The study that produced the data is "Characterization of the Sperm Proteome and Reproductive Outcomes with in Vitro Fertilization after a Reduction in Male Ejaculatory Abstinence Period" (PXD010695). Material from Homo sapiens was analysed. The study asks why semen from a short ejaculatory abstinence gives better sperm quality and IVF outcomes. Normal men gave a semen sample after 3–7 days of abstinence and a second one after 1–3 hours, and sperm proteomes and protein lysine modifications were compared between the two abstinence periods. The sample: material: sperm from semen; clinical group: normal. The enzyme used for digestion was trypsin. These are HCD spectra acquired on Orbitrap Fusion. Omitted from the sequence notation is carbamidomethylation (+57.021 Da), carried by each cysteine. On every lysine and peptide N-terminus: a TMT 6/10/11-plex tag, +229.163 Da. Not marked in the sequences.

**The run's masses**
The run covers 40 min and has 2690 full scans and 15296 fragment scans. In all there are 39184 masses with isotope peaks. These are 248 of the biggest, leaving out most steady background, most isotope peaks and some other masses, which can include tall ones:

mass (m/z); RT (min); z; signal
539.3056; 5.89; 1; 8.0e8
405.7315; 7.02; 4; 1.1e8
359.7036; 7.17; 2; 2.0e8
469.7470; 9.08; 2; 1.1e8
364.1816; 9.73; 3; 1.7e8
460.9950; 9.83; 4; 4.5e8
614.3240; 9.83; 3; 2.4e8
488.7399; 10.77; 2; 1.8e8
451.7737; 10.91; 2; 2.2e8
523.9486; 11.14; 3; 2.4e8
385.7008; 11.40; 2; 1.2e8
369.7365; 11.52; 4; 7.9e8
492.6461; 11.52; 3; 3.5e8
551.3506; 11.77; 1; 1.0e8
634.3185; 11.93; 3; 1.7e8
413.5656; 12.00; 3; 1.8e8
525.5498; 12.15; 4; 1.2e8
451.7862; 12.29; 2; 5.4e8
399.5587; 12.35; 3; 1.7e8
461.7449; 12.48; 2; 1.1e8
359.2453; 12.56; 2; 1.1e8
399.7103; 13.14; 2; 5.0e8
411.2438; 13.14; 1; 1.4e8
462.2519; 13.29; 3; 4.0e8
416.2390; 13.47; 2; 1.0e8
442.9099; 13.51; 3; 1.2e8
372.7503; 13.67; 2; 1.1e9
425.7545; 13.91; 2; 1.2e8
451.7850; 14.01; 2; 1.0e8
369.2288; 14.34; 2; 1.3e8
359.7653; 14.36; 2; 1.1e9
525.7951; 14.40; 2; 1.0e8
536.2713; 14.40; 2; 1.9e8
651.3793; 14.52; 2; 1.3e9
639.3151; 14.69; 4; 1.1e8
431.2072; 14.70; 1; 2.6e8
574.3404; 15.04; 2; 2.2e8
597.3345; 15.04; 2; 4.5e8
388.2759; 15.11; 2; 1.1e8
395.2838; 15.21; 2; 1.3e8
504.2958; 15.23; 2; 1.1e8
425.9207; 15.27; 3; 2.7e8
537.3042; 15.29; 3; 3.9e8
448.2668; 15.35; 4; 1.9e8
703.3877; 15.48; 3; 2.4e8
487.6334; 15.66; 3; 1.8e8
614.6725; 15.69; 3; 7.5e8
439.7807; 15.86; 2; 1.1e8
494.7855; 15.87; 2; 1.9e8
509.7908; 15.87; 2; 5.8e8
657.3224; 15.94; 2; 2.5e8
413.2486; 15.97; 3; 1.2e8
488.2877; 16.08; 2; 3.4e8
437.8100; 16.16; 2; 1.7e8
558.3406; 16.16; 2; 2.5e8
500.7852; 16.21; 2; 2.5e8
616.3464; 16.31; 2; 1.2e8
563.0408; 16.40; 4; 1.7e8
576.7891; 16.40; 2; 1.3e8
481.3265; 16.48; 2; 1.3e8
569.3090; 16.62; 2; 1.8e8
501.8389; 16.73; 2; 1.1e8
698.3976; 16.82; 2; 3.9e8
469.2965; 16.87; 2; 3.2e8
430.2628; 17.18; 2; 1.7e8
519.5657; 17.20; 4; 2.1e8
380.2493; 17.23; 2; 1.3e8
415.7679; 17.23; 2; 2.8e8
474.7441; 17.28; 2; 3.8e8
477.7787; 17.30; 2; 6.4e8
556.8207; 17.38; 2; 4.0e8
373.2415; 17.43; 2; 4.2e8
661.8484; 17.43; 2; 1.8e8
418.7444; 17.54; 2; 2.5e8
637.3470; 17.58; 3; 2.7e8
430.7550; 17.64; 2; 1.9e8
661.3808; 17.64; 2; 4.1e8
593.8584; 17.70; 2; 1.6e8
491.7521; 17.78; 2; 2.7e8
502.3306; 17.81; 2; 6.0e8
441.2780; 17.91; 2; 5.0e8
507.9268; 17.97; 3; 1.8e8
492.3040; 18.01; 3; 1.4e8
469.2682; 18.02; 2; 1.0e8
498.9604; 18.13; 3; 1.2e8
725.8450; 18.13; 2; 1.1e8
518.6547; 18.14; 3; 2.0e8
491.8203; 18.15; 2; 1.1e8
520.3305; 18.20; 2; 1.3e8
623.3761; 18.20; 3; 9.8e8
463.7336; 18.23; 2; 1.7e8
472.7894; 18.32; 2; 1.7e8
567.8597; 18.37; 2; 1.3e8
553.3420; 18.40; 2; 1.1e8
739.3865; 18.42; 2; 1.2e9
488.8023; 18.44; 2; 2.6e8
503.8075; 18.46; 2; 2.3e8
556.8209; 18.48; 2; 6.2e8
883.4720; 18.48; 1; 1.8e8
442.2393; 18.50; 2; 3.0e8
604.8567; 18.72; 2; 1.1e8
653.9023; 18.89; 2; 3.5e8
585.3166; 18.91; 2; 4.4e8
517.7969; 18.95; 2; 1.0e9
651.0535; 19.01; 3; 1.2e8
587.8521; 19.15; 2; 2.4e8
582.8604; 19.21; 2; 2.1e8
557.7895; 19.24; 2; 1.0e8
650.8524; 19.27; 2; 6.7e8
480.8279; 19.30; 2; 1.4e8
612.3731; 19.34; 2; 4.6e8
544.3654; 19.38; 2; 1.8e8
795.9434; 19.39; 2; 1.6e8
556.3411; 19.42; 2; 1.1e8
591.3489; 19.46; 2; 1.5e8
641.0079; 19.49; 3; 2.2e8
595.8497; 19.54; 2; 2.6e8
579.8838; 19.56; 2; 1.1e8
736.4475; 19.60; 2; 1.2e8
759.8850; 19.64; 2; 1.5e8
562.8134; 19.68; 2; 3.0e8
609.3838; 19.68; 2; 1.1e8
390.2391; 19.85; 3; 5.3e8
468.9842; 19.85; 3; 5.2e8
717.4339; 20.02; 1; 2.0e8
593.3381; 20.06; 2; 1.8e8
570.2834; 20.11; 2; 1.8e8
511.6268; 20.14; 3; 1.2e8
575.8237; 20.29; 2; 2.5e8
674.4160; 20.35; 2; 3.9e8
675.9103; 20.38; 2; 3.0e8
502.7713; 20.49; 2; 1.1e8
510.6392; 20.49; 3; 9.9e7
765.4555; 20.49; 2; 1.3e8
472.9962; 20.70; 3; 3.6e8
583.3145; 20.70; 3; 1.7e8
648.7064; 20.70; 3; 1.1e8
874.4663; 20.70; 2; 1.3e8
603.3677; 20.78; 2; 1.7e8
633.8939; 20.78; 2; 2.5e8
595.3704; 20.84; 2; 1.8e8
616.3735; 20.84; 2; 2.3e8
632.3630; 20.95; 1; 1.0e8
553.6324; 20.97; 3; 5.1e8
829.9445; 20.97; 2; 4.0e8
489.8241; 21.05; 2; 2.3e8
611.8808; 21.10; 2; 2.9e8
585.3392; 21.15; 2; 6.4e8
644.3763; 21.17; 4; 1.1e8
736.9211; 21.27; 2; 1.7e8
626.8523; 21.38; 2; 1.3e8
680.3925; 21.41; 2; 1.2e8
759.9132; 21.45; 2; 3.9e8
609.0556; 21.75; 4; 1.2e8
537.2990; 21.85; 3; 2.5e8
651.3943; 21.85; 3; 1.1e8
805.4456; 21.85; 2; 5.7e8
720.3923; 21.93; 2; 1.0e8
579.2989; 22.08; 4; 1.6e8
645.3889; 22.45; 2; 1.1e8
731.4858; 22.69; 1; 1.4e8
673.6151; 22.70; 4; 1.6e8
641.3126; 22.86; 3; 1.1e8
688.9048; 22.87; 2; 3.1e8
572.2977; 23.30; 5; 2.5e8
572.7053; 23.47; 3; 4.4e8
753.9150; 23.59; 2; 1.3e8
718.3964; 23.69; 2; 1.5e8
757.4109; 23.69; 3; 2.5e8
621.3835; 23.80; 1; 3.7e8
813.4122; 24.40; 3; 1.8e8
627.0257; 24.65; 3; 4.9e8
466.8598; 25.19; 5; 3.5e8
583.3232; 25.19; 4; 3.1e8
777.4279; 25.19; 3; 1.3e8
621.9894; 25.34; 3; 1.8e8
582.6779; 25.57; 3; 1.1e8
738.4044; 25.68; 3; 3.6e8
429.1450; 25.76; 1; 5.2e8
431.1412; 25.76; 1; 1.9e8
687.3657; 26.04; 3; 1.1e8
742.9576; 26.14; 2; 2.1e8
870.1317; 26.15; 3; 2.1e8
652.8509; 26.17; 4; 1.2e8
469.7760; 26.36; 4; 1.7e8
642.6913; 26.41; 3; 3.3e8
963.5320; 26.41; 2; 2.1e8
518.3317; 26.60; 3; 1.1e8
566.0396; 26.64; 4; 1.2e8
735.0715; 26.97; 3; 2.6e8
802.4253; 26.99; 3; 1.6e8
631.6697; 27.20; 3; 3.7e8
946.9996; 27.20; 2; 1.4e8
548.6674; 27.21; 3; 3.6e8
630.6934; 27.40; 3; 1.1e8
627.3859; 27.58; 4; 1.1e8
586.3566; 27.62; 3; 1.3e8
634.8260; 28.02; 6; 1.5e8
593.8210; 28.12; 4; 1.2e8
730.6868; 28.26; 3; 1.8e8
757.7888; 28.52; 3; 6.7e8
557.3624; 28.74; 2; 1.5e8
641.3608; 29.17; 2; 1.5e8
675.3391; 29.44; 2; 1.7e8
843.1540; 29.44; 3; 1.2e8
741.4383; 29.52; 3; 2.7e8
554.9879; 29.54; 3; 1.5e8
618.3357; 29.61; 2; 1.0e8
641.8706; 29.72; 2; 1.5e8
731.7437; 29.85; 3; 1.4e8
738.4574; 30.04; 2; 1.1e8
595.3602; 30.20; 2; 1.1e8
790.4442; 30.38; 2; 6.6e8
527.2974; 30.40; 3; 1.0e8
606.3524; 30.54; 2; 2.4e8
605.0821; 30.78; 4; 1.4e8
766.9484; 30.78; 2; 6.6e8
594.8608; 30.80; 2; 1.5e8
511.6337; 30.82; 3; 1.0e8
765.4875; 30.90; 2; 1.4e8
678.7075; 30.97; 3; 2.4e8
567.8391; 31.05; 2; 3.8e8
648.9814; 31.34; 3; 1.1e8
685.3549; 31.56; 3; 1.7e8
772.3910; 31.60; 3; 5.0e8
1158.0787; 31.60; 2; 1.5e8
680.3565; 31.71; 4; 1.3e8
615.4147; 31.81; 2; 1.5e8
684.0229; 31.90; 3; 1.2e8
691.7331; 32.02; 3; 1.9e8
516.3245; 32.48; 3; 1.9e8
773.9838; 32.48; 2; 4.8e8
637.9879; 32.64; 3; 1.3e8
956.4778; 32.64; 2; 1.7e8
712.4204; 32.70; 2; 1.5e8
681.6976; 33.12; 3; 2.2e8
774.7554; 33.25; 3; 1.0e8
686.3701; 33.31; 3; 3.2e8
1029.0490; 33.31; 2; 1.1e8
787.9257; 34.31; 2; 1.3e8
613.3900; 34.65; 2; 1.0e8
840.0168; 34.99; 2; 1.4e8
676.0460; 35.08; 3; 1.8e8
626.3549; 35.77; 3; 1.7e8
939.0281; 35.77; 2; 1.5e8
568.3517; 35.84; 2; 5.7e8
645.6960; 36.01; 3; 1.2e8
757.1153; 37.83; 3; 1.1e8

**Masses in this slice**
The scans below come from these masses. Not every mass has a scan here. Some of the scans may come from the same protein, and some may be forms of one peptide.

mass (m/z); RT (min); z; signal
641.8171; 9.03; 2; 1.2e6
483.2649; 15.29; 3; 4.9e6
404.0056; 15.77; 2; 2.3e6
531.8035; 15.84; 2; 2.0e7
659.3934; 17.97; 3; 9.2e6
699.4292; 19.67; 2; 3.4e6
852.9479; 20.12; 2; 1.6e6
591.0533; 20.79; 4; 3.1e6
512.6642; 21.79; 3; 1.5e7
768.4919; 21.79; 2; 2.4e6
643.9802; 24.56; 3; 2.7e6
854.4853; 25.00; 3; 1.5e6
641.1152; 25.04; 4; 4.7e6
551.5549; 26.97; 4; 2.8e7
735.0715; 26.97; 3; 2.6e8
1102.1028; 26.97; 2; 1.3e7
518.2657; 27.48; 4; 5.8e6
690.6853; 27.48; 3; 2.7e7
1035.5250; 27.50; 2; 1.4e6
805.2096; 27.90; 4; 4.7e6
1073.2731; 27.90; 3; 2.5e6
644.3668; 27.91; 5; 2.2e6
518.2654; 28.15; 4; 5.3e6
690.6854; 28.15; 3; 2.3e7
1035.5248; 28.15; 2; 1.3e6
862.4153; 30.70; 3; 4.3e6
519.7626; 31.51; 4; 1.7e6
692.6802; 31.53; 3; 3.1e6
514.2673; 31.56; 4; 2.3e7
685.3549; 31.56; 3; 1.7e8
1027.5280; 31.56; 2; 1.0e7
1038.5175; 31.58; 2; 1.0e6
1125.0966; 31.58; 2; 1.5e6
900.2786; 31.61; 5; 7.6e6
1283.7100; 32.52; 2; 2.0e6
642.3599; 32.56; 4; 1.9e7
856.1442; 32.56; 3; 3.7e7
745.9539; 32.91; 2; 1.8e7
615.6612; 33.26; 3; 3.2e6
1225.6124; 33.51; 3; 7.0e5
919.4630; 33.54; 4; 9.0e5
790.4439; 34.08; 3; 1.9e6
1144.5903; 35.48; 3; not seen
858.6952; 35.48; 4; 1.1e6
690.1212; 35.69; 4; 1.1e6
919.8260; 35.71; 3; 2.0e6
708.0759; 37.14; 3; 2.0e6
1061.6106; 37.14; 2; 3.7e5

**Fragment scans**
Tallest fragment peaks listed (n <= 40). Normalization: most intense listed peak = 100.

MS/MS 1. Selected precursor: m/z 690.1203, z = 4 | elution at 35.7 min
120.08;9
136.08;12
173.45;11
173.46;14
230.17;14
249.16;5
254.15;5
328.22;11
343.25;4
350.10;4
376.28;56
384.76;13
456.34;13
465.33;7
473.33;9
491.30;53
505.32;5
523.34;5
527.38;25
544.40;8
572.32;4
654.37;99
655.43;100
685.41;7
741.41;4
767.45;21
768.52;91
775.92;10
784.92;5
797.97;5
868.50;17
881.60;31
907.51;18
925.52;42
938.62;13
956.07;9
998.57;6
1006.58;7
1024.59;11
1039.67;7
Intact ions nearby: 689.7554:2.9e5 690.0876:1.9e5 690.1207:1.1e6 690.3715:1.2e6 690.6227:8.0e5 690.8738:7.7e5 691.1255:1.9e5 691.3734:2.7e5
ID: LLAQLLGTSEEDSM[Oxidation]VGTLYDK [secure]
From: MYG1 exonuclease (MYG1, Q9HB07)
Peak annotations: {"136.08": "immonium Y", "230.17": "tag ion", "343.25": "b1", "350.10": "internal DSM[Oxidation]", "376.28": "y1", "456.34": "b2", "491.30": "y2", "527.38": "b3", "654.37": "y3", "655.43": "b4", "767.45": "y4", "768.52": "b5", "868.50": "y5", "881.60": "b6", "907.51": "y6-H2O", "925.52": "y6", "938.62": "b7", "1006.58": "y7-H2O", "1024.59": "y7", "1039.67": "b8"}

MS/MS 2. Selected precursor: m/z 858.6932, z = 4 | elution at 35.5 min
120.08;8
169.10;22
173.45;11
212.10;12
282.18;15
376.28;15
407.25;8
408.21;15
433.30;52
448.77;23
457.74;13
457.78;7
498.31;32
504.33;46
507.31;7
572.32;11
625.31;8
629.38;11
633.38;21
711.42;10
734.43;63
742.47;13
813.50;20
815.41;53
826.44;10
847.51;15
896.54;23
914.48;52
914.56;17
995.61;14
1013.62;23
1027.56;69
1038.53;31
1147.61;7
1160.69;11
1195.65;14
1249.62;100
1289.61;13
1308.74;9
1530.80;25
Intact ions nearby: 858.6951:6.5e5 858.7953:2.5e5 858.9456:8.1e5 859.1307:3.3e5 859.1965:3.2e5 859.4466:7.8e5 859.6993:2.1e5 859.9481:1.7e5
ID: ALQSLATVFSSSGYQGETDLNDAITEAGK [probable]
From: Sorting nexin-9 (SNX9, Q9Y5X1)
Peak annotations: {"120.08": "immonium F", "376.28": "y1", "433.30": "y2", "504.33": "y3", "629.38": "b4", "633.38": "y4", "734.43": "y5", "742.47": "b5", "813.50": "b6", "847.51": "y6", "896.54": "b7-H2O", "914.56": "b7", "995.61": "b8-H2O", "1013.62": "b8", "1147.61": "y9", "1160.69": "b9"}

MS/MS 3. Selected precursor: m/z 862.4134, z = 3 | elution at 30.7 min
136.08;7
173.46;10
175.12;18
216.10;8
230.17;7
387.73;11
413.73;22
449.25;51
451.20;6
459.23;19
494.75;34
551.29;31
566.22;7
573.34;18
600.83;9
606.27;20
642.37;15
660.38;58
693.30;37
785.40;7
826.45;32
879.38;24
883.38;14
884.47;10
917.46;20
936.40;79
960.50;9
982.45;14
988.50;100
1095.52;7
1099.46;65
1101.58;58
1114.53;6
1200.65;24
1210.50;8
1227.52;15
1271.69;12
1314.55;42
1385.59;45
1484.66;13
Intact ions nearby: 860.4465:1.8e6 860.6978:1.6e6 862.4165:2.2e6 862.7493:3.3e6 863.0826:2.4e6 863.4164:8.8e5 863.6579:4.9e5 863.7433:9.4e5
ID: LTESPCALVASQYGWSGNMER [secure]
From: Endoplasmin (HSP90B1, P14625)
Peak annotations: {"136.08": "immonium Y", "175.12": "y1", "216.10": "internal SQ", "230.17": "tag ion", "573.34": "b3", "606.27": "y5", "642.37": "b4-H2O", "660.38": "b4", "693.30": "y6", "879.38": "y7", "917.46": "b6", "936.40": "y8", "960.50": "a7", "988.50": "b7", "1099.46": "y9", "1101.58": "b8", "1200.65": "b9", "1210.50": "y10-NH3", "1227.52": "y10", "1271.69": "b10", "1314.55": "y11", "1385.59": "y12", "1484.66": "y13"}

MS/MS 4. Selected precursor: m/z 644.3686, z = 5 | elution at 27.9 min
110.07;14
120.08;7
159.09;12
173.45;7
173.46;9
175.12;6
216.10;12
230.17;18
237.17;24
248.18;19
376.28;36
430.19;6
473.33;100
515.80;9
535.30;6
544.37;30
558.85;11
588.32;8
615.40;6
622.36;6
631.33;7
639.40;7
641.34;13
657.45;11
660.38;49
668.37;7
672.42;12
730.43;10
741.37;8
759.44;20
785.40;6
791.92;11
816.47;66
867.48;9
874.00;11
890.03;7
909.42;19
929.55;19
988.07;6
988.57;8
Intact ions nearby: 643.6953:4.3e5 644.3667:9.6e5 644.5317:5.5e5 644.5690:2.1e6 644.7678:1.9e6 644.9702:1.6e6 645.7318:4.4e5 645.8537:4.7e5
ID: ISTEVGITNVDLSTVDKDQSIAPK [probable]
From: Dolichyl-diphosphooligosaccharide--protein glycosyltransferase subunit 2 (RPN2, P04844)
Peak annotations: {"216.10": "internal TN", "230.17": "tag ion", "237.17": "y2 2+", "376.28": "y1", "430.19": "internal TNVD", "473.33": "y2", "544.37": "y3", "588.32": "internal DKD", "657.45": "y4", "660.38": "b4", "730.43": "y9 2+", "759.44": "b5", "816.47": "b6", "874.00": "y12 2+", "929.55": "b7", "988.07": "y14 2+", "988.57": "y14 2+ M+1"}

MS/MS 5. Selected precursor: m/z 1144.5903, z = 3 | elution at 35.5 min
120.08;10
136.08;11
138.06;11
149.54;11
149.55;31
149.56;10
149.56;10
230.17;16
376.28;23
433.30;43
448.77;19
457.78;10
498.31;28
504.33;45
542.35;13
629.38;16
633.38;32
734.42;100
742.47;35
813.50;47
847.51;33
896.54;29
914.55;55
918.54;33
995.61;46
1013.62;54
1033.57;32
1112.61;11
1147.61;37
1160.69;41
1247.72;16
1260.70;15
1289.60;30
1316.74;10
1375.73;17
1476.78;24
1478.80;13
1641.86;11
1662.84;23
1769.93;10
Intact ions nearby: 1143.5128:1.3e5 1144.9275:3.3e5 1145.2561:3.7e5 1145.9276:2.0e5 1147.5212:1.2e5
Same neutral mass as scan 2, in a different charge state and at about the same time. Recurring here: that scan's b9, y1, y2, y3, y4, y5, y6 and y9.
ID: ALQSLATVFSSSGYQGETDLNDAITEAGK [secure]
From: Sorting nexin-9 (SNX9, Q9Y5X1)
Peak annotations: {"120.08": "immonium F", "136.08": "immonium Y", "230.17": "tag ion", "376.28": "y1", "433.30": "y2", "504.33": "y3", "542.35": "b3", "629.38": "b4", "633.38": "y4", "734.42": "y5", "742.47": "b5", "813.50": "b6", "847.51": "y6", "896.54": "b7-H2O", "914.55": "b7", "918.54": "y7", "995.61": "b8-H2O", "1013.62": "b8", "1033.57": "y8", "1147.61": "y9", "1160.69": "b9", "1247.72": "b10", "1260.70": "y10", "1316.74": "b11-H2O", "1375.73": "y11", "1476.78": "y12", "1478.80": "b13", "1641.86": "b14", "1662.84": "y14", "1769.93": "b15"}

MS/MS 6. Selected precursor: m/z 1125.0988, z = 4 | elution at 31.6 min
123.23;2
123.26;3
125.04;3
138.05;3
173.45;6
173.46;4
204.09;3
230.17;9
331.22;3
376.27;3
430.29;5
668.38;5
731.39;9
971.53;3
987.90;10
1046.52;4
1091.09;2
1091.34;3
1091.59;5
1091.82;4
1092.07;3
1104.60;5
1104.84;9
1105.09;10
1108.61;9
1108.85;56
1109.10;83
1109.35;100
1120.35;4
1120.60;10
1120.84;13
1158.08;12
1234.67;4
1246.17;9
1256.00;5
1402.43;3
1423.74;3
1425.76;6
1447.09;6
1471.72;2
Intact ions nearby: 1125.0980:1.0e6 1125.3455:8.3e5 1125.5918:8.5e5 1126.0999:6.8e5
ID: TVWDWELM[Oxidation]NDIKPIWQRPSKEVEEDEYK selected as M+1 [probable]
From: Endoplasmin (HSP90B1, P14625)
Peak annotations: {"230.17": "tag ion", "331.22": "b1", "376.27": "y1", "430.29": "b2", "668.38": "y3", "731.39": "b4", "987.90": "y18 3+", "1046.52": "b6", "1108.85": "precursor-CH4SO 4+", "1109.10": "precursor-CH4SO 4+ M+1", "1109.35": "precursor-CH4SO 4+ M+2", "1120.35": "precursor-H2O 4+", "1120.60": "precursor-NH3 4+", "1120.84": "precursor-NH3 4+ M+1", "1246.17": "y16 2+", "1256.00": "y24 3+"}

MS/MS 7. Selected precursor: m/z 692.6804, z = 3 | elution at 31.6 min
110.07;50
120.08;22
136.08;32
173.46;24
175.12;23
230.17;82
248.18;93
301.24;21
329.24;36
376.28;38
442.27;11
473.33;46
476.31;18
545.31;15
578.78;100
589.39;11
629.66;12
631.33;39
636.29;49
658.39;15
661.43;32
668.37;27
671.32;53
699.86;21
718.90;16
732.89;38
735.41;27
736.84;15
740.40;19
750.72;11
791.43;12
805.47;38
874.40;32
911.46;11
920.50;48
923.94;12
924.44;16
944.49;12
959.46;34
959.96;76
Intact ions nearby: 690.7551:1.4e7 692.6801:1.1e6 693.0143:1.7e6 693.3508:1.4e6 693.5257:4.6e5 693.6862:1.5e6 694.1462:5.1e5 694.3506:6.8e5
ID: VFITDDFHDMMPK and a sodium ion in place of a proton (+21.982 Da), position not fixed by the fragments [probable]
From: Endoplasmin (HSP90B1, P14625)
Peak annotations: {"110.07": "immonium H", "120.08": "immonium F", "230.17": "tag ion", "301.24": "a1", "329.24": "b1", "376.28": "y1", "473.33": "y2", "476.31": "b2", "578.78": "y7 2+", "589.39": "b3", "636.29": "y8 2+", "671.32": "b9 2+", "735.41": "y4", "736.84": "b10 2+", "805.47": "b5", "874.40": "y12 2+", "920.50": "b6"}

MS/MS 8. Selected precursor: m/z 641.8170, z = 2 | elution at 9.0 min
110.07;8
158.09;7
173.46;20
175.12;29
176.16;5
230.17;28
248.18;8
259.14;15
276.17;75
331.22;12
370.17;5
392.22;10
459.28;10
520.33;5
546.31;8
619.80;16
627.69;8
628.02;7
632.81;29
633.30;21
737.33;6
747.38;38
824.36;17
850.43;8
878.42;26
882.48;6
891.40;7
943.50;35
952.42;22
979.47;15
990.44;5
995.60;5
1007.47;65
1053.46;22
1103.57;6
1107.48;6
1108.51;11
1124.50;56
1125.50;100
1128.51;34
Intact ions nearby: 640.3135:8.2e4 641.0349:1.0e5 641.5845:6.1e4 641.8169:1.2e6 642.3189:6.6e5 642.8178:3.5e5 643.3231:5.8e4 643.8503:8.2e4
ID: TQSSNMETR [secure]
From: Engulfment and cell motility protein 2 (ELMO2, Q96JJ3)
Peak annotations: {"158.09": "y1-NH3", "175.12": "y1", "230.17": "tag ion", "259.14": "y2-NH3", "276.17": "y2", "331.22": "b1", "459.28": "b2", "546.31": "b3", "632.81": "precursor-H2O 2+", "633.30": "precursor-NH3 2+", "737.33": "y6", "747.38": "b5", "824.36": "y7", "850.43": "a6", "878.42": "b6", "952.42": "y8", "979.47": "a7", "990.44": "b7-NH3", "1007.47": "b7", "1108.51": "b8"}

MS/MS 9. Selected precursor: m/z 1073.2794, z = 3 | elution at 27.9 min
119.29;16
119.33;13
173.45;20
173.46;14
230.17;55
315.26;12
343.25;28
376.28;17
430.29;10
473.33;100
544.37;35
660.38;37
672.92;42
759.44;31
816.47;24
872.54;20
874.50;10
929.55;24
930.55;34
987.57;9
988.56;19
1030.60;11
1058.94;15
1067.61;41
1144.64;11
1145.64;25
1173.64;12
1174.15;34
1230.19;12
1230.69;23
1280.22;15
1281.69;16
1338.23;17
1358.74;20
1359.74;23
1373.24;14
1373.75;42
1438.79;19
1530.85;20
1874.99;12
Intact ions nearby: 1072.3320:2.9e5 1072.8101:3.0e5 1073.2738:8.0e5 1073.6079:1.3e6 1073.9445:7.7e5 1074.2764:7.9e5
The same neutral mass as scan 4, at another charge and at about the same time. The peaks in common include that scan's b4, b5, b6, b7, y1, y2 and y3.
ID: ISTEVGITNVDLSTVDKDQSIAPK [secure]
From: Dolichyl-diphosphooligosaccharide--protein glycosyltransferase subunit 2 (RPN2, P04844)
Peak annotations: {"230.17": "tag ion", "315.26": "a1", "343.25": "b1", "376.28": "y1", "430.29": "b2", "473.33": "y2", "544.37": "y3", "660.38": "b4", "672.92": "y8 2+", "759.44": "b5", "816.47": "b6", "872.54": "y6", "929.55": "b7", "930.55": "y13 2+", "987.57": "y7", "1030.60": "b8", "1067.61": "precursor-NH3 3+", "1144.64": "b9", "1173.64": "b18 2+", "1230.19": "y19 2+", "1230.69": "y19 2+ M+1", "1358.74": "b11", "1359.74": "b11 M+1", "1373.24": "b22 2+", "1373.75": "b22 2+ M+1"}

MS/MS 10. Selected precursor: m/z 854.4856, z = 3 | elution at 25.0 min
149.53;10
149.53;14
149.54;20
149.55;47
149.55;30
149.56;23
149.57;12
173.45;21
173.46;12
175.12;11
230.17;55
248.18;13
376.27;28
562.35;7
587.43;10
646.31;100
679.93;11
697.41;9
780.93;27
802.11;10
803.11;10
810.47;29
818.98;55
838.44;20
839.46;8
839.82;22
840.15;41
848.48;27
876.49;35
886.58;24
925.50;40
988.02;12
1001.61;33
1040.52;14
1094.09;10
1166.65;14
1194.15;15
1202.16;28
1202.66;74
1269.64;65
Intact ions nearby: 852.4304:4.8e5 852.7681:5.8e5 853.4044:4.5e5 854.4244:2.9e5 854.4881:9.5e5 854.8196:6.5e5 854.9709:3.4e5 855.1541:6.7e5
ID: KIADDKYN[Deamidated]DTFWK [secure]
From: Endoplasmin (HSP90B1, P14625)
Peak annotations: {"230.17": "tag ion", "376.27": "y1", "562.35": "y2", "587.43": "b1", "679.93": "b6 2+", "780.93": "y8 2+", "810.47": "y4", "818.98": "b8 2+", "838.44": "y9 2+", "848.48": "precursor-H2O 3+", "876.49": "b9 2+", "886.58": "b4", "925.50": "y5", "988.02": "y12 2+", "1001.61": "b5", "1040.52": "y6"}

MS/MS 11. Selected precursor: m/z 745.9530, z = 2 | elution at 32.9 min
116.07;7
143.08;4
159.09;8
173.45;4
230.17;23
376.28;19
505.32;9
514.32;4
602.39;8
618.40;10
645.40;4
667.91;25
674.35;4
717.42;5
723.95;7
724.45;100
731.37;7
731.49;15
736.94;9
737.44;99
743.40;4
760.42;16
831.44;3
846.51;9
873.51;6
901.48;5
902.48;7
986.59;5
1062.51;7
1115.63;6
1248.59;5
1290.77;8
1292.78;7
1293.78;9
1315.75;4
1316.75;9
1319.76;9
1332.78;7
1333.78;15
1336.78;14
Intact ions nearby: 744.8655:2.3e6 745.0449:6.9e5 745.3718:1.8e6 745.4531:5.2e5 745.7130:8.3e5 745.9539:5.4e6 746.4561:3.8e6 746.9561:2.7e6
ID: no peptide assigned

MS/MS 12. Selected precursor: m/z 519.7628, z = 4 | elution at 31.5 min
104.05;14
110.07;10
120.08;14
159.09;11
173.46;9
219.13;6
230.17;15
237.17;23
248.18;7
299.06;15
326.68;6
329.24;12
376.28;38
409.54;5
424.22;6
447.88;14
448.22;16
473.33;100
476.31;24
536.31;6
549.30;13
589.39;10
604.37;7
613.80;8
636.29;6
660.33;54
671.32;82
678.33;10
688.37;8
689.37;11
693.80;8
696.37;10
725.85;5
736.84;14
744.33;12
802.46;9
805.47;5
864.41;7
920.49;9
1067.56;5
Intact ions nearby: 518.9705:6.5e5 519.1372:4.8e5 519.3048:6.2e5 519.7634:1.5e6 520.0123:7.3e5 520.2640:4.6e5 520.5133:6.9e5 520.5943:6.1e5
The same neutral mass as scan 7, in a different charge state and at about the same time. Recurring here: scan 7's b3, b5, b6, b9 2+, b10 2+, y1, y2 and y8 2+.
ID: VFITDDFHDMMPK plus a sodium ion in place of a proton (+21.982 Da), site not determined [probable]
From: Endoplasmin (HSP90B1, P14625)
Peak annotations: {"104.05": "immonium M", "110.07": "immonium H", "120.08": "immonium F", "230.17": "tag ion", "237.17": "y2 2+", "329.24": "b1", "376.28": "y1", "473.33": "y2", "476.31": "b2", "589.39": "b3", "604.37": "y3", "636.29": "y8 2+", "671.32": "b9 2+", "693.80": "y9 2+", "736.84": "b10 2+", "744.33": "y10 2+", "805.47": "b5", "920.49": "b6", "1067.56": "b7"}

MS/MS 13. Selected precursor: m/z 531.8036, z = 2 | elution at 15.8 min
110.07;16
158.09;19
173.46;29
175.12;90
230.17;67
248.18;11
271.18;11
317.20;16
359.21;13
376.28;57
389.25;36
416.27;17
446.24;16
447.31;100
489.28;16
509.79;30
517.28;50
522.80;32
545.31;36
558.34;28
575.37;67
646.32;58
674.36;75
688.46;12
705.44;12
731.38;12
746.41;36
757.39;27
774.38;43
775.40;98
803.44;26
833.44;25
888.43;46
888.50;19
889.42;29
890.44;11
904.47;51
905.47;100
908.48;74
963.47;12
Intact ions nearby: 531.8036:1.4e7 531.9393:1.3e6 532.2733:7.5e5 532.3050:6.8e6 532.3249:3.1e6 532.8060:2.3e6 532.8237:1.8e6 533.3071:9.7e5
ID: SVEETLR [probable]; SVEETIR [outside chance]
Mass alone cannot separate the I and L versions.
From: Thioredoxin-dependent peroxide reductase, mitochondrial (PRDX3, P30048) (or a close relative)
Peak annotations for the first candidate: {"158.09": "y1-NH3", "175.12": "y1", "230.17": "tag ion", "271.18": "y2-NH3", "317.20": "b1", "389.25": "y3", "416.27": "b2", "522.80": "precursor-H2O 2+", "545.31": "b3", "674.36": "b4", "746.41": "y6", "757.39": "b5-H2O", "775.40": "b5"}

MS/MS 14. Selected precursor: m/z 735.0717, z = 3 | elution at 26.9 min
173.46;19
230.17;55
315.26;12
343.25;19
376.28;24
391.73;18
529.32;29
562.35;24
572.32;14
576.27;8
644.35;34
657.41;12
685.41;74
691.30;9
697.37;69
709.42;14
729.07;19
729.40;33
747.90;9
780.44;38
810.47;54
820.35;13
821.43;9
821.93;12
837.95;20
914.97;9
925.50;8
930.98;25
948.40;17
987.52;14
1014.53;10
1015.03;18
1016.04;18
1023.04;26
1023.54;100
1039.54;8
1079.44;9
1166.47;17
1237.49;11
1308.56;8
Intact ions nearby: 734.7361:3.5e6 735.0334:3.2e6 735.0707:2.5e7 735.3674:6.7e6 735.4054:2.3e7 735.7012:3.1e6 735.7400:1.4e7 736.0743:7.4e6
Relative to scan 10, the neutral mass is about 358.24 Da lighter. Shared peaks include that scan's y1, y2, y4 and y5. Shifted by that mass, divided by the ion's charge: that scan's b9 2+ to 697.37 (b8 2+ here).
ID: IADDKYNDTFWK [secure]
From: Endoplasmin (HSP90B1, P14625)
Peak annotations: {"230.17": "tag ion", "315.26": "a1", "343.25": "b1", "376.28": "y1", "529.32": "b3", "562.35": "y2", "644.35": "b4", "697.37": "b8 2+", "709.42": "y3", "729.07": "precursor-H2O 3+", "729.40": "precursor-NH3 3+", "747.90": "b9 2+", "780.44": "y8 2+", "810.47": "y4", "821.43": "b10 2+", "821.93": "b10 2+ M+1", "837.95": "y9 2+", "925.50": "y5", "930.98": "y11 2+", "1039.54": "y6"}

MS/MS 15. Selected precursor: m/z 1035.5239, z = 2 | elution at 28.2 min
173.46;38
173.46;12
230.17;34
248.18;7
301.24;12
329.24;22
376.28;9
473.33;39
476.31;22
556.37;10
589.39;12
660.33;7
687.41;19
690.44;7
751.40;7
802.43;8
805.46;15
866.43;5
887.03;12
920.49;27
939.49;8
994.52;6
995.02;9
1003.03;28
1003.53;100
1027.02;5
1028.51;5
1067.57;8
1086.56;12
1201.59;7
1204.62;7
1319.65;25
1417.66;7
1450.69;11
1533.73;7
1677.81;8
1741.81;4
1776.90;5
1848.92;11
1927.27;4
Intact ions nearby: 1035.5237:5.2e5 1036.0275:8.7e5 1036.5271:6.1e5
Compared with scan 7, the neutral mass is about 5.99 Da lighter. The peaks in common include scan 7's b1, b2, b3, b5, b6, y1 and y2.
ID: VFITDDFHDMM[Oxidation]PK [probable]
From: Endoplasmin (HSP90B1, P14625)
Peak annotations: {"230.17": "tag ion", "301.24": "a1", "329.24": "b1", "376.28": "y1", "473.33": "y2", "476.31": "b2", "556.37": "y3-CH4SO", "589.39": "b3", "660.33": "b9 2+", "687.41": "y4-CH4SO", "690.44": "b4", "751.40": "y4", "802.43": "y5-CH4SO", "805.46": "b5", "866.43": "y5", "920.49": "b6", "939.49": "y6-CH4SO", "1003.53": "precursor-CH4SO 2+", "1067.57": "b7", "1086.56": "y7-CH4SO", "1201.59": "y8-CH4SO", "1204.62": "b8", "1319.65": "b9", "1417.66": "y10-CH4SO", "1450.69": "b10", "1533.73": "b11-CH4SO", "1677.81": "y12-CH4SO", "1741.81": "y12"}

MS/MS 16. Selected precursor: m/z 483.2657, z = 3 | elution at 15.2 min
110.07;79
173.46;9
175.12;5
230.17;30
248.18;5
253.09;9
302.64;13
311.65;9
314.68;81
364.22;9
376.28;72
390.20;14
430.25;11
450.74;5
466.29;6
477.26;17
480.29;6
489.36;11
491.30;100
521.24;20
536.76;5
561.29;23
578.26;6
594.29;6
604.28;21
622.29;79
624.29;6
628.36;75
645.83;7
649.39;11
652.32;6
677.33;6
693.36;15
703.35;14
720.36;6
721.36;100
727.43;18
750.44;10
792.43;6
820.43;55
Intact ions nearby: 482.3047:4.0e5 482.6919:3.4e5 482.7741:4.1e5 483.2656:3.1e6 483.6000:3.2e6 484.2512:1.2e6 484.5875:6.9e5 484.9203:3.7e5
ID: CMTVVHDK [secure]
From: C-Jun-amino-terminal kinase-interacting protein 4 (SPAG9, O60271)
Peak annotations: {"110.07": "immonium H", "230.17": "tag ion", "253.09": "internal HD", "314.68": "y3 2+", "364.22": "y4 2+", "376.28": "y1", "390.20": "b1", "477.26": "precursor-H2O 3+", "491.30": "y2", "521.24": "b2", "536.76": "b7 2+", "594.29": "a3", "604.28": "b3-H2O", "622.29": "b3", "628.36": "y3", "693.36": "a4", "703.35": "b4-H2O", "721.36": "b4", "727.43": "y4", "792.43": "a5", "820.43": "b5"}

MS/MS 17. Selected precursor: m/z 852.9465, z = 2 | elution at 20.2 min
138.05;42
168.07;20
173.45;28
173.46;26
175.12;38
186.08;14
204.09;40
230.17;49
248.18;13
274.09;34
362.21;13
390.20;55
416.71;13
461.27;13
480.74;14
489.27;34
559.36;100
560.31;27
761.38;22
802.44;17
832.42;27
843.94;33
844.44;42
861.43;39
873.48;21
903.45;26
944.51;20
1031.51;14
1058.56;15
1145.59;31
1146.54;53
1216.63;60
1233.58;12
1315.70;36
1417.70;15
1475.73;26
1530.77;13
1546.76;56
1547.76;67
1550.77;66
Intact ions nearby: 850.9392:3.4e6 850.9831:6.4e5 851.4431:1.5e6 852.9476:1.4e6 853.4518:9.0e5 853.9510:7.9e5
ID: CVASNAAGADSLAIR [secure]
From: Matrix-remodeling-associated protein 5 (MXRA5, Q9NR99)
Peak annotations: {"175.12": "y1", "230.17": "tag ion", "362.21": "a1", "390.20": "b1", "461.27": "a2", "489.27": "b2", "559.36": "y5", "560.31": "b3", "761.38": "b5", "802.44": "y8", "832.42": "b6", "843.94": "precursor-H2O 2+", "844.44": "precursor-NH3 2+", "873.48": "y9", "903.45": "b7", "944.51": "y10", "1031.51": "b9", "1058.56": "y11", "1145.59": "y12", "1146.54": "b10", "1216.63": "y13", "1233.58": "b11", "1315.70": "y14", "1417.70": "b13", "1530.77": "b14"}

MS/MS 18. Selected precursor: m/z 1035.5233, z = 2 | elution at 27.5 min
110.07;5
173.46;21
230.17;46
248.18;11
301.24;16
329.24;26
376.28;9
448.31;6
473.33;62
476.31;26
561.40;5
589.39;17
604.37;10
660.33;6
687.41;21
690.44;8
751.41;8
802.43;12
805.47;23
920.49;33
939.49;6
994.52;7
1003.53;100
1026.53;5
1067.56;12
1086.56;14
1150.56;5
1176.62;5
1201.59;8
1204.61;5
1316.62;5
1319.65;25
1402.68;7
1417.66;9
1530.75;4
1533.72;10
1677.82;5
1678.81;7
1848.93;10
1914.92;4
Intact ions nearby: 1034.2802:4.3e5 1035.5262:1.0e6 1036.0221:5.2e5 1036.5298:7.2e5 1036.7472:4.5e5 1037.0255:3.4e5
The same precursor as scan 15. A modification may sit on another residue here, which would move the fragments between the two sites. The peaks in common include scan 15's b6, b7, b8, b9, b9 2+, y1, y2 and y4.
ID: VFITDDFHDM[Oxidation]MPK [probable]
From: Endoplasmin (HSP90B1, P14625)
Peak annotations: {"110.07": "immonium H", "230.17": "tag ion", "301.24": "a1", "329.24": "b1", "376.28": "y1", "448.31": "a2", "473.33": "y2", "476.31": "b2", "561.40": "a3", "589.39": "b3", "604.37": "y3", "660.33": "b9 2+", "687.41": "y4-CH4SO", "690.44": "b4", "751.41": "y4", "802.43": "y5-CH4SO", "805.47": "b5", "920.49": "b6", "939.49": "y6-CH4SO", "1003.53": "precursor-CH4SO 2+", "1026.53": "precursor-H2O 2+", "1067.56": "b7", "1086.56": "y7-CH4SO", "1150.56": "y7", "1176.62": "a8", "1201.59": "y8-CH4SO", "1204.61": "b8", "1316.62": "y9-CH4SO", "1319.65": "b9", "1402.68": "b10-CH4SO", "1417.66": "y10-CH4SO", "1530.75": "y11-CH4SO", "1533.72": "b11-CH4SO", "1677.82": "y12-CH4SO", "1678.81": "y12-CH4SO M+1"}

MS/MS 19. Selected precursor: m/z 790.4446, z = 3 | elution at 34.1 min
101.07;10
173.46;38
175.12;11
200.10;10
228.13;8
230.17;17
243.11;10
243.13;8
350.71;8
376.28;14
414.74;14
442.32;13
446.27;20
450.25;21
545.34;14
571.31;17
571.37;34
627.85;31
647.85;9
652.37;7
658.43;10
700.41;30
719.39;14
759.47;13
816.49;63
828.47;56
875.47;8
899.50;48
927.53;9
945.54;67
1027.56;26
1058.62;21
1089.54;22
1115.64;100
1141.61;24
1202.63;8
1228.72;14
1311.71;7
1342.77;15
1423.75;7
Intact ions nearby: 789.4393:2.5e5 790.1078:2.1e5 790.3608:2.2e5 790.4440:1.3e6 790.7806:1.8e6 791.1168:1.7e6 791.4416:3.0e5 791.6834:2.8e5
ID: VLEEQAQNLGLEGTLVSLAR [secure]
From: Protein mono-ADP-ribosyltransferase PARP10 (PARP10, Q53GL7)
Peak annotations: {"101.07": "immonium Q", "175.12": "y1", "200.10": "internal QA", "228.13": "internal NL", "230.17": "tag ion", "243.11": "internal QN", "243.13": "internal LE", "442.32": "b2", "446.27": "y4", "545.34": "y5", "571.37": "b3", "658.43": "y6", "700.41": "b4", "759.47": "y7", "816.49": "y8", "828.47": "b5", "899.50": "b6", "927.53": "y9-H2O", "945.54": "y9", "1027.56": "b7", "1058.62": "y10", "1115.64": "y11", "1141.61": "b8", "1228.72": "y12", "1311.71": "b10", "1342.77": "y13"}

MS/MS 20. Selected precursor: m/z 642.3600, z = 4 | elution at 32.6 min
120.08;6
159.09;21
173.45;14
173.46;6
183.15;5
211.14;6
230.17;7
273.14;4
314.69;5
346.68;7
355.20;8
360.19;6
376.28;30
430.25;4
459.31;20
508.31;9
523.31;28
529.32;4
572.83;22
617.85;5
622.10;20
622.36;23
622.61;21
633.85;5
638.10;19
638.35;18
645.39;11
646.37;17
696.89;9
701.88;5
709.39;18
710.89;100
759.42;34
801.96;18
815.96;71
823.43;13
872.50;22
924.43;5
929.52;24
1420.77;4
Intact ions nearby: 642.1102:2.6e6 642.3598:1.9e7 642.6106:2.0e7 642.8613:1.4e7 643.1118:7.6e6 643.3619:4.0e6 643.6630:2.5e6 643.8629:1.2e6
ID: EAVEKEFEPLLNWM[Oxidation]K [secure]
From: Endoplasmin (HSP90B1, P14625)
Peak annotations: {"120.08": "immonium F", "159.09": "immonium W", "183.15": "internal PL-CO", "211.14": "internal PL", "230.17": "tag ion", "346.68": "y3-NH3 2+", "355.20": "y3 2+", "376.28": "y1", "430.25": "b2", "459.31": "y2-CH4SO", "508.31": "b5 2+", "523.31": "y2", "529.32": "b3", "572.83": "b6 2+", "638.10": "precursor-NH3 4+", "638.35": "y8 2+", "645.39": "y3-CH4SO", "646.37": "b7 2+", "701.88": "b8-H2O 2+", "709.39": "y3", "710.89": "b8 2+", "759.42": "b9 2+", "815.96": "b10 2+", "823.43": "y4", "872.50": "b11 2+", "929.52": "b12 2+", "1420.77": "b8"}

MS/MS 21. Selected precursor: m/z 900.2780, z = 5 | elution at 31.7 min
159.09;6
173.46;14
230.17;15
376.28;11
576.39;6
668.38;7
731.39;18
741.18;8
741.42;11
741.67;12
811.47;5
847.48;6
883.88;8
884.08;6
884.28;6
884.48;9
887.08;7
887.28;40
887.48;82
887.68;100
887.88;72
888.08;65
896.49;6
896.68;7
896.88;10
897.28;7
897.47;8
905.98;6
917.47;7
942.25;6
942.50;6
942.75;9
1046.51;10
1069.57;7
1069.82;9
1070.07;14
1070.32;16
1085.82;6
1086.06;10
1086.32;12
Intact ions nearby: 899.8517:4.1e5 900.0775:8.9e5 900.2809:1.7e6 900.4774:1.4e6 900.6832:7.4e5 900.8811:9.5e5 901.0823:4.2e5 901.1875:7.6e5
ID: TVWDWELM[Oxidation]NDIKPIWQRPSKEVEEDEYK selected as M+1 [uncertain]
From: Endoplasmin (HSP90B1, P14625), if the peptide is right
Peak annotations: {"159.09": "immonium W", "230.17": "tag ion", "376.28": "y1", "668.38": "y3", "731.39": "b4", "887.28": "precursor-CH4SO 5+", "887.48": "precursor-CH4SO 5+ M+1", "887.68": "precursor-CH4SO 5+ M+2", "887.88": "precursor-CH4SO 5+ M+3", "896.68": "precursor-NH3 5+", "896.88": "precursor-NH3 5+ M+1", "905.98": "y11 2+", "917.47": "b5", "1046.51": "b6"}

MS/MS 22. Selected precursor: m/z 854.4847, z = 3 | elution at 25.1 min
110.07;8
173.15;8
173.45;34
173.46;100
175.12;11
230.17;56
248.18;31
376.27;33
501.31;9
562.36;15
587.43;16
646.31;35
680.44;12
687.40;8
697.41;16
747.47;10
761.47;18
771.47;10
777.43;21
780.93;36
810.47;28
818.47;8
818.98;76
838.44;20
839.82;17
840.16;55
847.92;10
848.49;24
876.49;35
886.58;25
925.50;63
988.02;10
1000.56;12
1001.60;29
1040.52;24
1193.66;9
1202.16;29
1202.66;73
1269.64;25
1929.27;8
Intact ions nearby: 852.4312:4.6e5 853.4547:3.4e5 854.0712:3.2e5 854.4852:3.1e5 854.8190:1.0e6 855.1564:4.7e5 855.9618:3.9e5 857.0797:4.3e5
The same precursor as scan 10 and at about the same time. Shared peaks include that scan's y1, y2, y4, y5, y6, y8 2+, y9 2+ and y12 2+.
ID: KIADDKYN[Deamidated]DTFWK [secure]
From: Endoplasmin (HSP90B1, P14625)
Peak annotations: {"230.17": "tag ion", "376.27": "y1", "501.31": "b5 2+", "562.36": "y2", "587.43": "b1", "761.47": "b7 2+", "780.93": "y8 2+", "810.47": "y4", "818.98": "b8 2+", "838.44": "y9 2+", "848.49": "precursor-H2O 3+", "876.49": "b9 2+", "886.58": "b4", "925.50": "y5", "988.02": "y12 2+", "1000.56": "b11 2+", "1001.60": "b5", "1040.52": "y6"}

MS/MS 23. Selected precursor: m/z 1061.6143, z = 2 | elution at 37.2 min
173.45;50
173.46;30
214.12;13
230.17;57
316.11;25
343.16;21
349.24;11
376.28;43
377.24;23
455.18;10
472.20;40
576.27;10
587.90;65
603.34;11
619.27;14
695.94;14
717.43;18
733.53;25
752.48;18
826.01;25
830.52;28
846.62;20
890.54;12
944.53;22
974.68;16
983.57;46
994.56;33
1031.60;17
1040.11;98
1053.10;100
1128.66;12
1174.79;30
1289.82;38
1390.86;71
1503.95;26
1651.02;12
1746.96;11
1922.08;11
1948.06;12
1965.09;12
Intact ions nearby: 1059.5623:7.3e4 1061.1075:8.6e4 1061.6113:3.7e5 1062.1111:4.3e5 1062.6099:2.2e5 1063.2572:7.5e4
ID: FPEILDLAPFCTLK [probable]
From: Ubiquitin carboxyl-terminal hydrolase 16 (USP16, Q9Y5T5)
Peak annotations: {"230.17": "tag ion", "349.24": "a1", "376.28": "y1", "377.24": "b1", "603.34": "b3", "944.53": "b6", "994.56": "y6", "1053.10": "precursor-NH3 2+", "1128.66": "b8", "1746.96": "b13"}

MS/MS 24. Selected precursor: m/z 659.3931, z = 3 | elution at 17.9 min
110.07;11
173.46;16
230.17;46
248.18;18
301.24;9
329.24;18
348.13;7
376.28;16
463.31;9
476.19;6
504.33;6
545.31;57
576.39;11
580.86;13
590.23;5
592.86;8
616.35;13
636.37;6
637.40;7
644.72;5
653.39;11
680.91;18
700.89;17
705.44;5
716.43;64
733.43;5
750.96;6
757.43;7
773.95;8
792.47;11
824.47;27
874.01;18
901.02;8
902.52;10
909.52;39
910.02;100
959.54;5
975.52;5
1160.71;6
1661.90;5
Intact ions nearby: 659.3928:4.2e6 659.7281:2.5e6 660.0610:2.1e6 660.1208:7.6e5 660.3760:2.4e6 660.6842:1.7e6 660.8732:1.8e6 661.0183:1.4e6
ID: VTDAPNKSEISK [secure]
From: C-Jun-amino-terminal kinase-interacting protein 4 (SPAG9, O60271)
Peak annotations: {"230.17": "tag ion", "301.24": "a1", "329.24": "b1", "376.28": "y1", "463.31": "y2", "545.31": "b3", "576.39": "y3", "592.86": "b7 2+", "616.35": "b4", "636.37": "b8 2+", "653.39": "precursor-H2O 3+", "680.91": "y8 2+", "700.89": "b9 2+", "705.44": "y4", "716.43": "y9 2+", "757.43": "b10 2+", "773.95": "y10 2+", "792.47": "y5", "824.47": "y11 2+"}

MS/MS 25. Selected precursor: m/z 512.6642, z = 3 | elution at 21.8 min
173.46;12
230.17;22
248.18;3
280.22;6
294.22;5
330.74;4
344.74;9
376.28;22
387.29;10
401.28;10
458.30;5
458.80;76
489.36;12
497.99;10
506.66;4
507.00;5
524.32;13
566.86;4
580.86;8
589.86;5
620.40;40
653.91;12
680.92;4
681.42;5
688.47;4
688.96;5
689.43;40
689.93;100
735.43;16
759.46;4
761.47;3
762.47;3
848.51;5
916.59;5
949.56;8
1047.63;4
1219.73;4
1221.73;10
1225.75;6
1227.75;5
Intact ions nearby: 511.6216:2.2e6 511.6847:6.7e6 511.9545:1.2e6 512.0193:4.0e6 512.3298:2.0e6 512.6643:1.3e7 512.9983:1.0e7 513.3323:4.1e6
ID: KTLDMIK [secure]
From: Endoplasmin (HSP90B1, P14625) (or a close relative)
Peak annotations: {"230.17": "tag ion", "294.22": "b1 2+", "344.74": "b2 2+", "376.28": "y1", "401.28": "b3 2+", "458.80": "b4 2+", "489.36": "y2", "506.66": "precursor-H2O 3+", "507.00": "precursor-H2O 3+ M+1", "524.32": "b5 2+", "580.86": "b6 2+", "620.40": "y3", "688.47": "b2", "735.43": "y4", "848.51": "y5", "916.59": "b4", "949.56": "y6", "1047.63": "b5"}

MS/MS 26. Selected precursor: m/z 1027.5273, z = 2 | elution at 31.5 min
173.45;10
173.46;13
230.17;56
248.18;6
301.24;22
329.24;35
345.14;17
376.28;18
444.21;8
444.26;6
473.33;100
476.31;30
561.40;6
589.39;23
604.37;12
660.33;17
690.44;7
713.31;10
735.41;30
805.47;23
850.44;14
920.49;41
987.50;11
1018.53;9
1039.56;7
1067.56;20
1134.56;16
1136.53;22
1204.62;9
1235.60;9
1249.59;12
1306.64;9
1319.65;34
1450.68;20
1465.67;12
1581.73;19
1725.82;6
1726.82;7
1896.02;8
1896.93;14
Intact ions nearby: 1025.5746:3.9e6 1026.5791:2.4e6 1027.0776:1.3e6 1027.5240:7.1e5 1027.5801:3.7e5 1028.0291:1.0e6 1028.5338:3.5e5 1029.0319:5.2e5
Against scan 18, the neutral mass is about 15.99 Da lighter. Shared peaks include scan 18's b6, b7, b8, b9, b9 2+, y1, y2 and y3. Shifted by that mass: that scan's y4 to 735.41, y7 to 1134.56.
ID: VFITDDFHDMMPK [secure]
From: Endoplasmin (HSP90B1, P14625)
Peak annotations: {"230.17": "tag ion", "301.24": "a1", "329.24": "b1", "376.28": "y1", "473.33": "y2", "476.31": "b2", "561.40": "a3", "589.39": "b3", "604.37": "y3", "660.33": "b9 2+", "690.44": "b4", "735.41": "y4", "805.47": "b5", "850.44": "y5", "920.49": "b6", "987.50": "y6", "1018.53": "precursor-H2O 2+", "1039.56": "a7", "1067.56": "b7", "1134.56": "y7", "1204.62": "b8", "1249.59": "y8", "1319.65": "b9", "1450.68": "b10", "1465.67": "y10", "1581.73": "b11", "1725.82": "y12", "1726.82": "y12 M+1"}

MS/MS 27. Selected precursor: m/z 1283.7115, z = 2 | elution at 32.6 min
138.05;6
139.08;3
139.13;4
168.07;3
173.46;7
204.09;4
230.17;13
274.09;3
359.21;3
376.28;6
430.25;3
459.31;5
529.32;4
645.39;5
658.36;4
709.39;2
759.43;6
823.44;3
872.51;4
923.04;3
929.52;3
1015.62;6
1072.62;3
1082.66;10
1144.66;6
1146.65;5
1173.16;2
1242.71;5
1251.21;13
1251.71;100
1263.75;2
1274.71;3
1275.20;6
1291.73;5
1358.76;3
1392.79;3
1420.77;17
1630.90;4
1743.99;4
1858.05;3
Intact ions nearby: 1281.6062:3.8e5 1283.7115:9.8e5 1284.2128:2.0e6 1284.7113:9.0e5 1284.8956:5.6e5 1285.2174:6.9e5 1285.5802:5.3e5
Same neutral mass as scan 20, at another charge and at about the same time. Shared peaks include that scan's b2, b3, b8, b11 2+, b12 2+, y1, y3 and y4.
ID: EAVEKEFEPLLNWM[Oxidation]K [secure]
From: Endoplasmin (HSP90B1, P14625)
Peak annotations: {"230.17": "tag ion", "359.21": "b1", "376.28": "y1", "430.25": "b2", "459.31": "y2-CH4SO", "529.32": "b3", "645.39": "y3-CH4SO", "658.36": "b4", "709.39": "y3", "759.43": "y4-CH4SO", "823.44": "y4", "872.51": "b11 2+", "929.52": "b12 2+", "1015.62": "b5", "1082.66": "y7-CH4SO", "1144.66": "b6", "1146.65": "y7", "1251.71": "precursor-CH4SO 2+", "1274.71": "precursor-H2O 2+", "1275.20": "precursor-NH3 2+", "1291.73": "b7", "1358.76": "y9-CH4SO", "1392.79": "a8", "1420.77": "b8", "1630.90": "b10", "1743.99": "b11", "1858.05": "b12"}

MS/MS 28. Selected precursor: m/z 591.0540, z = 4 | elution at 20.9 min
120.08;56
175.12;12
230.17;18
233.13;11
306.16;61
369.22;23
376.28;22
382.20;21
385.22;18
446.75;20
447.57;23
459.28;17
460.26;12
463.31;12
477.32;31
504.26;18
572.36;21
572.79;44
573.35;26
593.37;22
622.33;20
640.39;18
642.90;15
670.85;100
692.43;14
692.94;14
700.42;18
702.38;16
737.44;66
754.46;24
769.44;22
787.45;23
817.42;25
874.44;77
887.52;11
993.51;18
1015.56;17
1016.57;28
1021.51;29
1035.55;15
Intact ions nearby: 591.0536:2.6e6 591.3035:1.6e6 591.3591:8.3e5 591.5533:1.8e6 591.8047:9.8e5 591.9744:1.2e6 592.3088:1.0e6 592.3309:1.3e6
ID: ETLEDGFPVHDGKGDMR [secure]
From: Heme oxygenase 2 (HMOX2, P30519)
Peak annotations: {"120.08": "immonium F", "175.12": "y1", "230.17": "tag ion", "306.16": "y2", "382.20": "y8 3+", "446.75": "y6 2+", "447.57": "y10 3+", "460.26": "b2", "504.26": "y7 2+", "572.79": "y8 2+", "573.35": "b3", "622.33": "y9 2+", "670.85": "y10 2+", "702.38": "b4", "817.42": "b5", "874.44": "b6", "993.51": "a7", "1021.51": "b7"}

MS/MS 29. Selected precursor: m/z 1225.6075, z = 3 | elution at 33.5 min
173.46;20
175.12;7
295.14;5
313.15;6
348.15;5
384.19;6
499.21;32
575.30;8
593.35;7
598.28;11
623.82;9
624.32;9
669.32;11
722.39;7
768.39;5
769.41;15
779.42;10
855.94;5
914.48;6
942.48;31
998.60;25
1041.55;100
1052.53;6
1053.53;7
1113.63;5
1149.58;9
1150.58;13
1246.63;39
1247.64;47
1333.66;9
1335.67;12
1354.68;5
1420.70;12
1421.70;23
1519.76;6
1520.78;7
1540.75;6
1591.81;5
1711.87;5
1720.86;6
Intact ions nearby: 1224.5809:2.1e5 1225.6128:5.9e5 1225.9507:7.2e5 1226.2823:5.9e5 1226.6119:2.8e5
ID: SYIEGYVPSQADVAVFEAVSSPPPADLCHALR [probable]
From: Elongation factor 1-beta (EEF1B2, P24534)
Peak annotations: {"175.12": "y1", "295.14": "internal PSQ-H2O", "313.15": "internal PSQ", "348.15": "internal FEA", "384.19": "internal PSQA", "499.21": "internal PSQAD", "575.30": "y10 2+", "593.35": "b3", "598.28": "internal PSQADV", "623.82": "y11 2+", "624.32": "y11 2+ M+1", "722.39": "b4", "769.41": "y6", "779.42": "b5", "914.48": "a6", "942.48": "b6", "1041.55": "b7", "1052.53": "y9", "1053.53": "y9 M+1", "1149.58": "y10", "1246.63": "y11", "1247.64": "y11 M+1", "1333.66": "y12", "1335.67": "b10-H2O", "1420.70": "y13", "1519.76": "y14"}

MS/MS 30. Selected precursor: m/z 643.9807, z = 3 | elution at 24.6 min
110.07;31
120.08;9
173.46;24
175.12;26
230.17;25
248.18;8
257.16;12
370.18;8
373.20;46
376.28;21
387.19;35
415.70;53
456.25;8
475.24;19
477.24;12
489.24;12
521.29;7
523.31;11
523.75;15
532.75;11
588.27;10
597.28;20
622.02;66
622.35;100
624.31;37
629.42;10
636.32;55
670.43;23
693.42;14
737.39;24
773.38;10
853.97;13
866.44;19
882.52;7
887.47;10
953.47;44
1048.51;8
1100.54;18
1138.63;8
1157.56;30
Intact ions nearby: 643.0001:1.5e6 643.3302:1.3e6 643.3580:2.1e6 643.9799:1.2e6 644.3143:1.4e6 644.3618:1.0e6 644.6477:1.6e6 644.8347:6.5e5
ID: YQDHGFSEIFTNSR [secure]
From: Calpain-11 (CAPN11, Q9UMQ6)
Peak annotations: {"110.07": "immonium H", "120.08": "immonium F", "175.12": "y1", "230.17": "tag ion", "387.19": "b4 2+", "415.70": "b5 2+", "477.24": "y4", "489.24": "b6 2+", "521.29": "b2", "523.75": "b7-H2O 2+", "532.75": "b7 2+", "588.27": "b8-H2O 2+", "597.28": "b8 2+", "624.31": "y5", "636.32": "b3", "737.39": "y6", "773.38": "b4", "866.44": "y7", "953.47": "y8", "1100.54": "y9", "1157.56": "y10"}

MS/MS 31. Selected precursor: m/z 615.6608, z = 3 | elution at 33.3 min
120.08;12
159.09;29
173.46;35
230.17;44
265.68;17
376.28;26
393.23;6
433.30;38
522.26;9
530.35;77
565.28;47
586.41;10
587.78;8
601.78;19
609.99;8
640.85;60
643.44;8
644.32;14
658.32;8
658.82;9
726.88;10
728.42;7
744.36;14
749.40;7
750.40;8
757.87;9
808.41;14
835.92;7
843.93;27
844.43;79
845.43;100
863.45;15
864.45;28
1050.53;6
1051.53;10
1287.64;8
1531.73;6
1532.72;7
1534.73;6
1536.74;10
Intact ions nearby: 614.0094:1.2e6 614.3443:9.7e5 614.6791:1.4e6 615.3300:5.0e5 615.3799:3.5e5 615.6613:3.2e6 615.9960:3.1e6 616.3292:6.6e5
ID: no confident match

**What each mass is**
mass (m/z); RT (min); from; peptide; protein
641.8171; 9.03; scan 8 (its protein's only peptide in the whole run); TQSSNMETR; ELMO2 (rests on one peptide)
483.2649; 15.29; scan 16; CMTVVHDK; SPAG9
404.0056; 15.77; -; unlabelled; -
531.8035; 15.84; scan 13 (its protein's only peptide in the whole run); SVEETLR; PRDX3 (or a close relative) (rests on one peptide)
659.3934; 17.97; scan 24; VTDAPNKSEISK; SPAG9
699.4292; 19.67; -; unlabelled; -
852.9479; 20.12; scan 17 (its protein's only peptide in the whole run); CVASNAAGADSLAIR; MXRA5 (rests on one peptide)
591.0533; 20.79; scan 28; ETLEDGFPVHDGKGDMR; HMOX2
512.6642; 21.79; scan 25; KTLDMIK; HSP90B1 (or a close relative)
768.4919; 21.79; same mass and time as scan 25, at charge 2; KTLDMIK; HSP90B1 (or a close relative)
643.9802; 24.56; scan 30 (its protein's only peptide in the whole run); YQDHGFSEIFTNSR; CAPN11 (rests on one peptide)
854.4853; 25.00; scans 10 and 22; KIADDKYN[Deamidated]DTFWK; HSP90B1
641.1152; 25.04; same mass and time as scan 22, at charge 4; KIADDKYN[Deamidated]DTFWK; HSP90B1
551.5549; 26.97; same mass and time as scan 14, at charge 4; IADDKYNDTFWK; HSP90B1
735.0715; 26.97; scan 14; IADDKYNDTFWK; HSP90B1
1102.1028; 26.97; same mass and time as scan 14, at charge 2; IADDKYNDTFWK; HSP90B1
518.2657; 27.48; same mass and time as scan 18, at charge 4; VFITDDFHDM[Oxidation]MPK; HSP90B1
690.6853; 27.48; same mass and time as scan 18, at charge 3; VFITDDFHDM[Oxidation]MPK; HSP90B1
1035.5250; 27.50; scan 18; VFITDDFHDM[Oxidation]MPK; HSP90B1
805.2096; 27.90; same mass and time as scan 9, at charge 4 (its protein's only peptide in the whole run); ISTEVGITNVDLSTVDKDQSIAPK; RPN2 (rests on one peptide)
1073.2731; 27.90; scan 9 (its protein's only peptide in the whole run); ISTEVGITNVDLSTVDKDQSIAPK; RPN2 (rests on one peptide)
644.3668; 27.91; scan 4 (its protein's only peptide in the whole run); ISTEVGITNVDLSTVDKDQSIAPK; RPN2 (rests on one peptide)
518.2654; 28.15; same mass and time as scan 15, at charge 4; VFITDDFHDMM[Oxidation]PK; HSP90B1
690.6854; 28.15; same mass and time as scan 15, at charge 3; VFITDDFHDMM[Oxidation]PK; HSP90B1
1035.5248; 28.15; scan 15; VFITDDFHDMM[Oxidation]PK; HSP90B1
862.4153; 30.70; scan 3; LTESPCALVASQYGWSGNMER; HSP90B1
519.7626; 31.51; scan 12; VFITDDFHDMMPK with a sodium ion in place of a proton (+21.982 Da); the site is not settled; HSP90B1
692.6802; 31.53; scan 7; VFITDDFHDMMPK with a sodium ion in place of a proton (+21.982 Da); the site is not settled; HSP90B1
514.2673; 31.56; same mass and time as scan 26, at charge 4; VFITDDFHDMMPK; HSP90B1
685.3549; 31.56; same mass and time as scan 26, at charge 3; VFITDDFHDMMPK; HSP90B1
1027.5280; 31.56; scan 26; VFITDDFHDMMPK; HSP90B1
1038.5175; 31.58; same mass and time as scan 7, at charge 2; VFITDDFHDMMPK with a sodium ion in place of a proton (+21.982 Da); the site is not settled; HSP90B1
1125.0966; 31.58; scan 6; TVWDWELM[Oxidation]NDIKPIWQRPSKEVEEDEYK selected as M+1; HSP90B1
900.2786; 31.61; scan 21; TVWDWELM[Oxidation]NDIKPIWQRPSKEVEEDEYK selected as M+1 (only a guess); HSP90B1, if the peptide is right
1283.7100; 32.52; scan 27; EAVEKEFEPLLNWM[Oxidation]K; HSP90B1
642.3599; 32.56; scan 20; EAVEKEFEPLLNWM[Oxidation]K; HSP90B1
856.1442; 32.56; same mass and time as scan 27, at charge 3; EAVEKEFEPLLNWM[Oxidation]K; HSP90B1
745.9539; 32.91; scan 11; unlabelled; -
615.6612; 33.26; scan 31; unlabelled; -
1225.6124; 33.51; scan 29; SYIEGYVPSQADVAVFEAVSSPPPADLCHALR; EEF1B2
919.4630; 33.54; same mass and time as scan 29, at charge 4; SYIEGYVPSQADVAVFEAVSSPPPADLCHALR; EEF1B2
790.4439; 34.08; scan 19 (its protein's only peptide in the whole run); VLEEQAQNLGLEGTLVSLAR; PARP10 (rests on one peptide)
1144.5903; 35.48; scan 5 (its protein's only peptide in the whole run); ALQSLATVFSSSGYQGETDLNDAITEAGK; SNX9 (rests on one peptide)
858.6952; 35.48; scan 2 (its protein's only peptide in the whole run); ALQSLATVFSSSGYQGETDLNDAITEAGK; SNX9 (rests on one peptide)
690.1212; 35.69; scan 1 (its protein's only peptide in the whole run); LLAQLLGTSEEDSM[Oxidation]VGTLYDK; MYG1 (rests on one peptide)
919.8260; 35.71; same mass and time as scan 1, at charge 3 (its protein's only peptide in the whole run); LLAQLLGTSEEDSM[Oxidation]VGTLYDK; MYG1 (rests on one peptide)
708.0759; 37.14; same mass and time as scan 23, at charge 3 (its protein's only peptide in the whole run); FPEILDLAPFCTLK; USP16 (rests on one peptide)
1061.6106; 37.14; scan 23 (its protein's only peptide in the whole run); FPEILDLAPFCTLK; USP16 (rests on one peptide)

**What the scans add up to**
- Scans 3, 6, 7, 10, 12, 14, 15, 18, 20, 22, 25, 26 and 27: 7 peptides of Endoplasmin (HSP90B1, P14625). These scans cover residues 329-356, 416-428, 467-486, 609-623 and 640-660 of its 803 residues. 1 of the peptides could also come from a close relative. Scan 21 may belong here too.
- Scans 16 and 24: 2 peptides of C-Jun-amino-terminal kinase-interacting protein 4 (SPAG9, O60271). These scans cover residues 304-315 and 1052-1059 of its 1321 residues.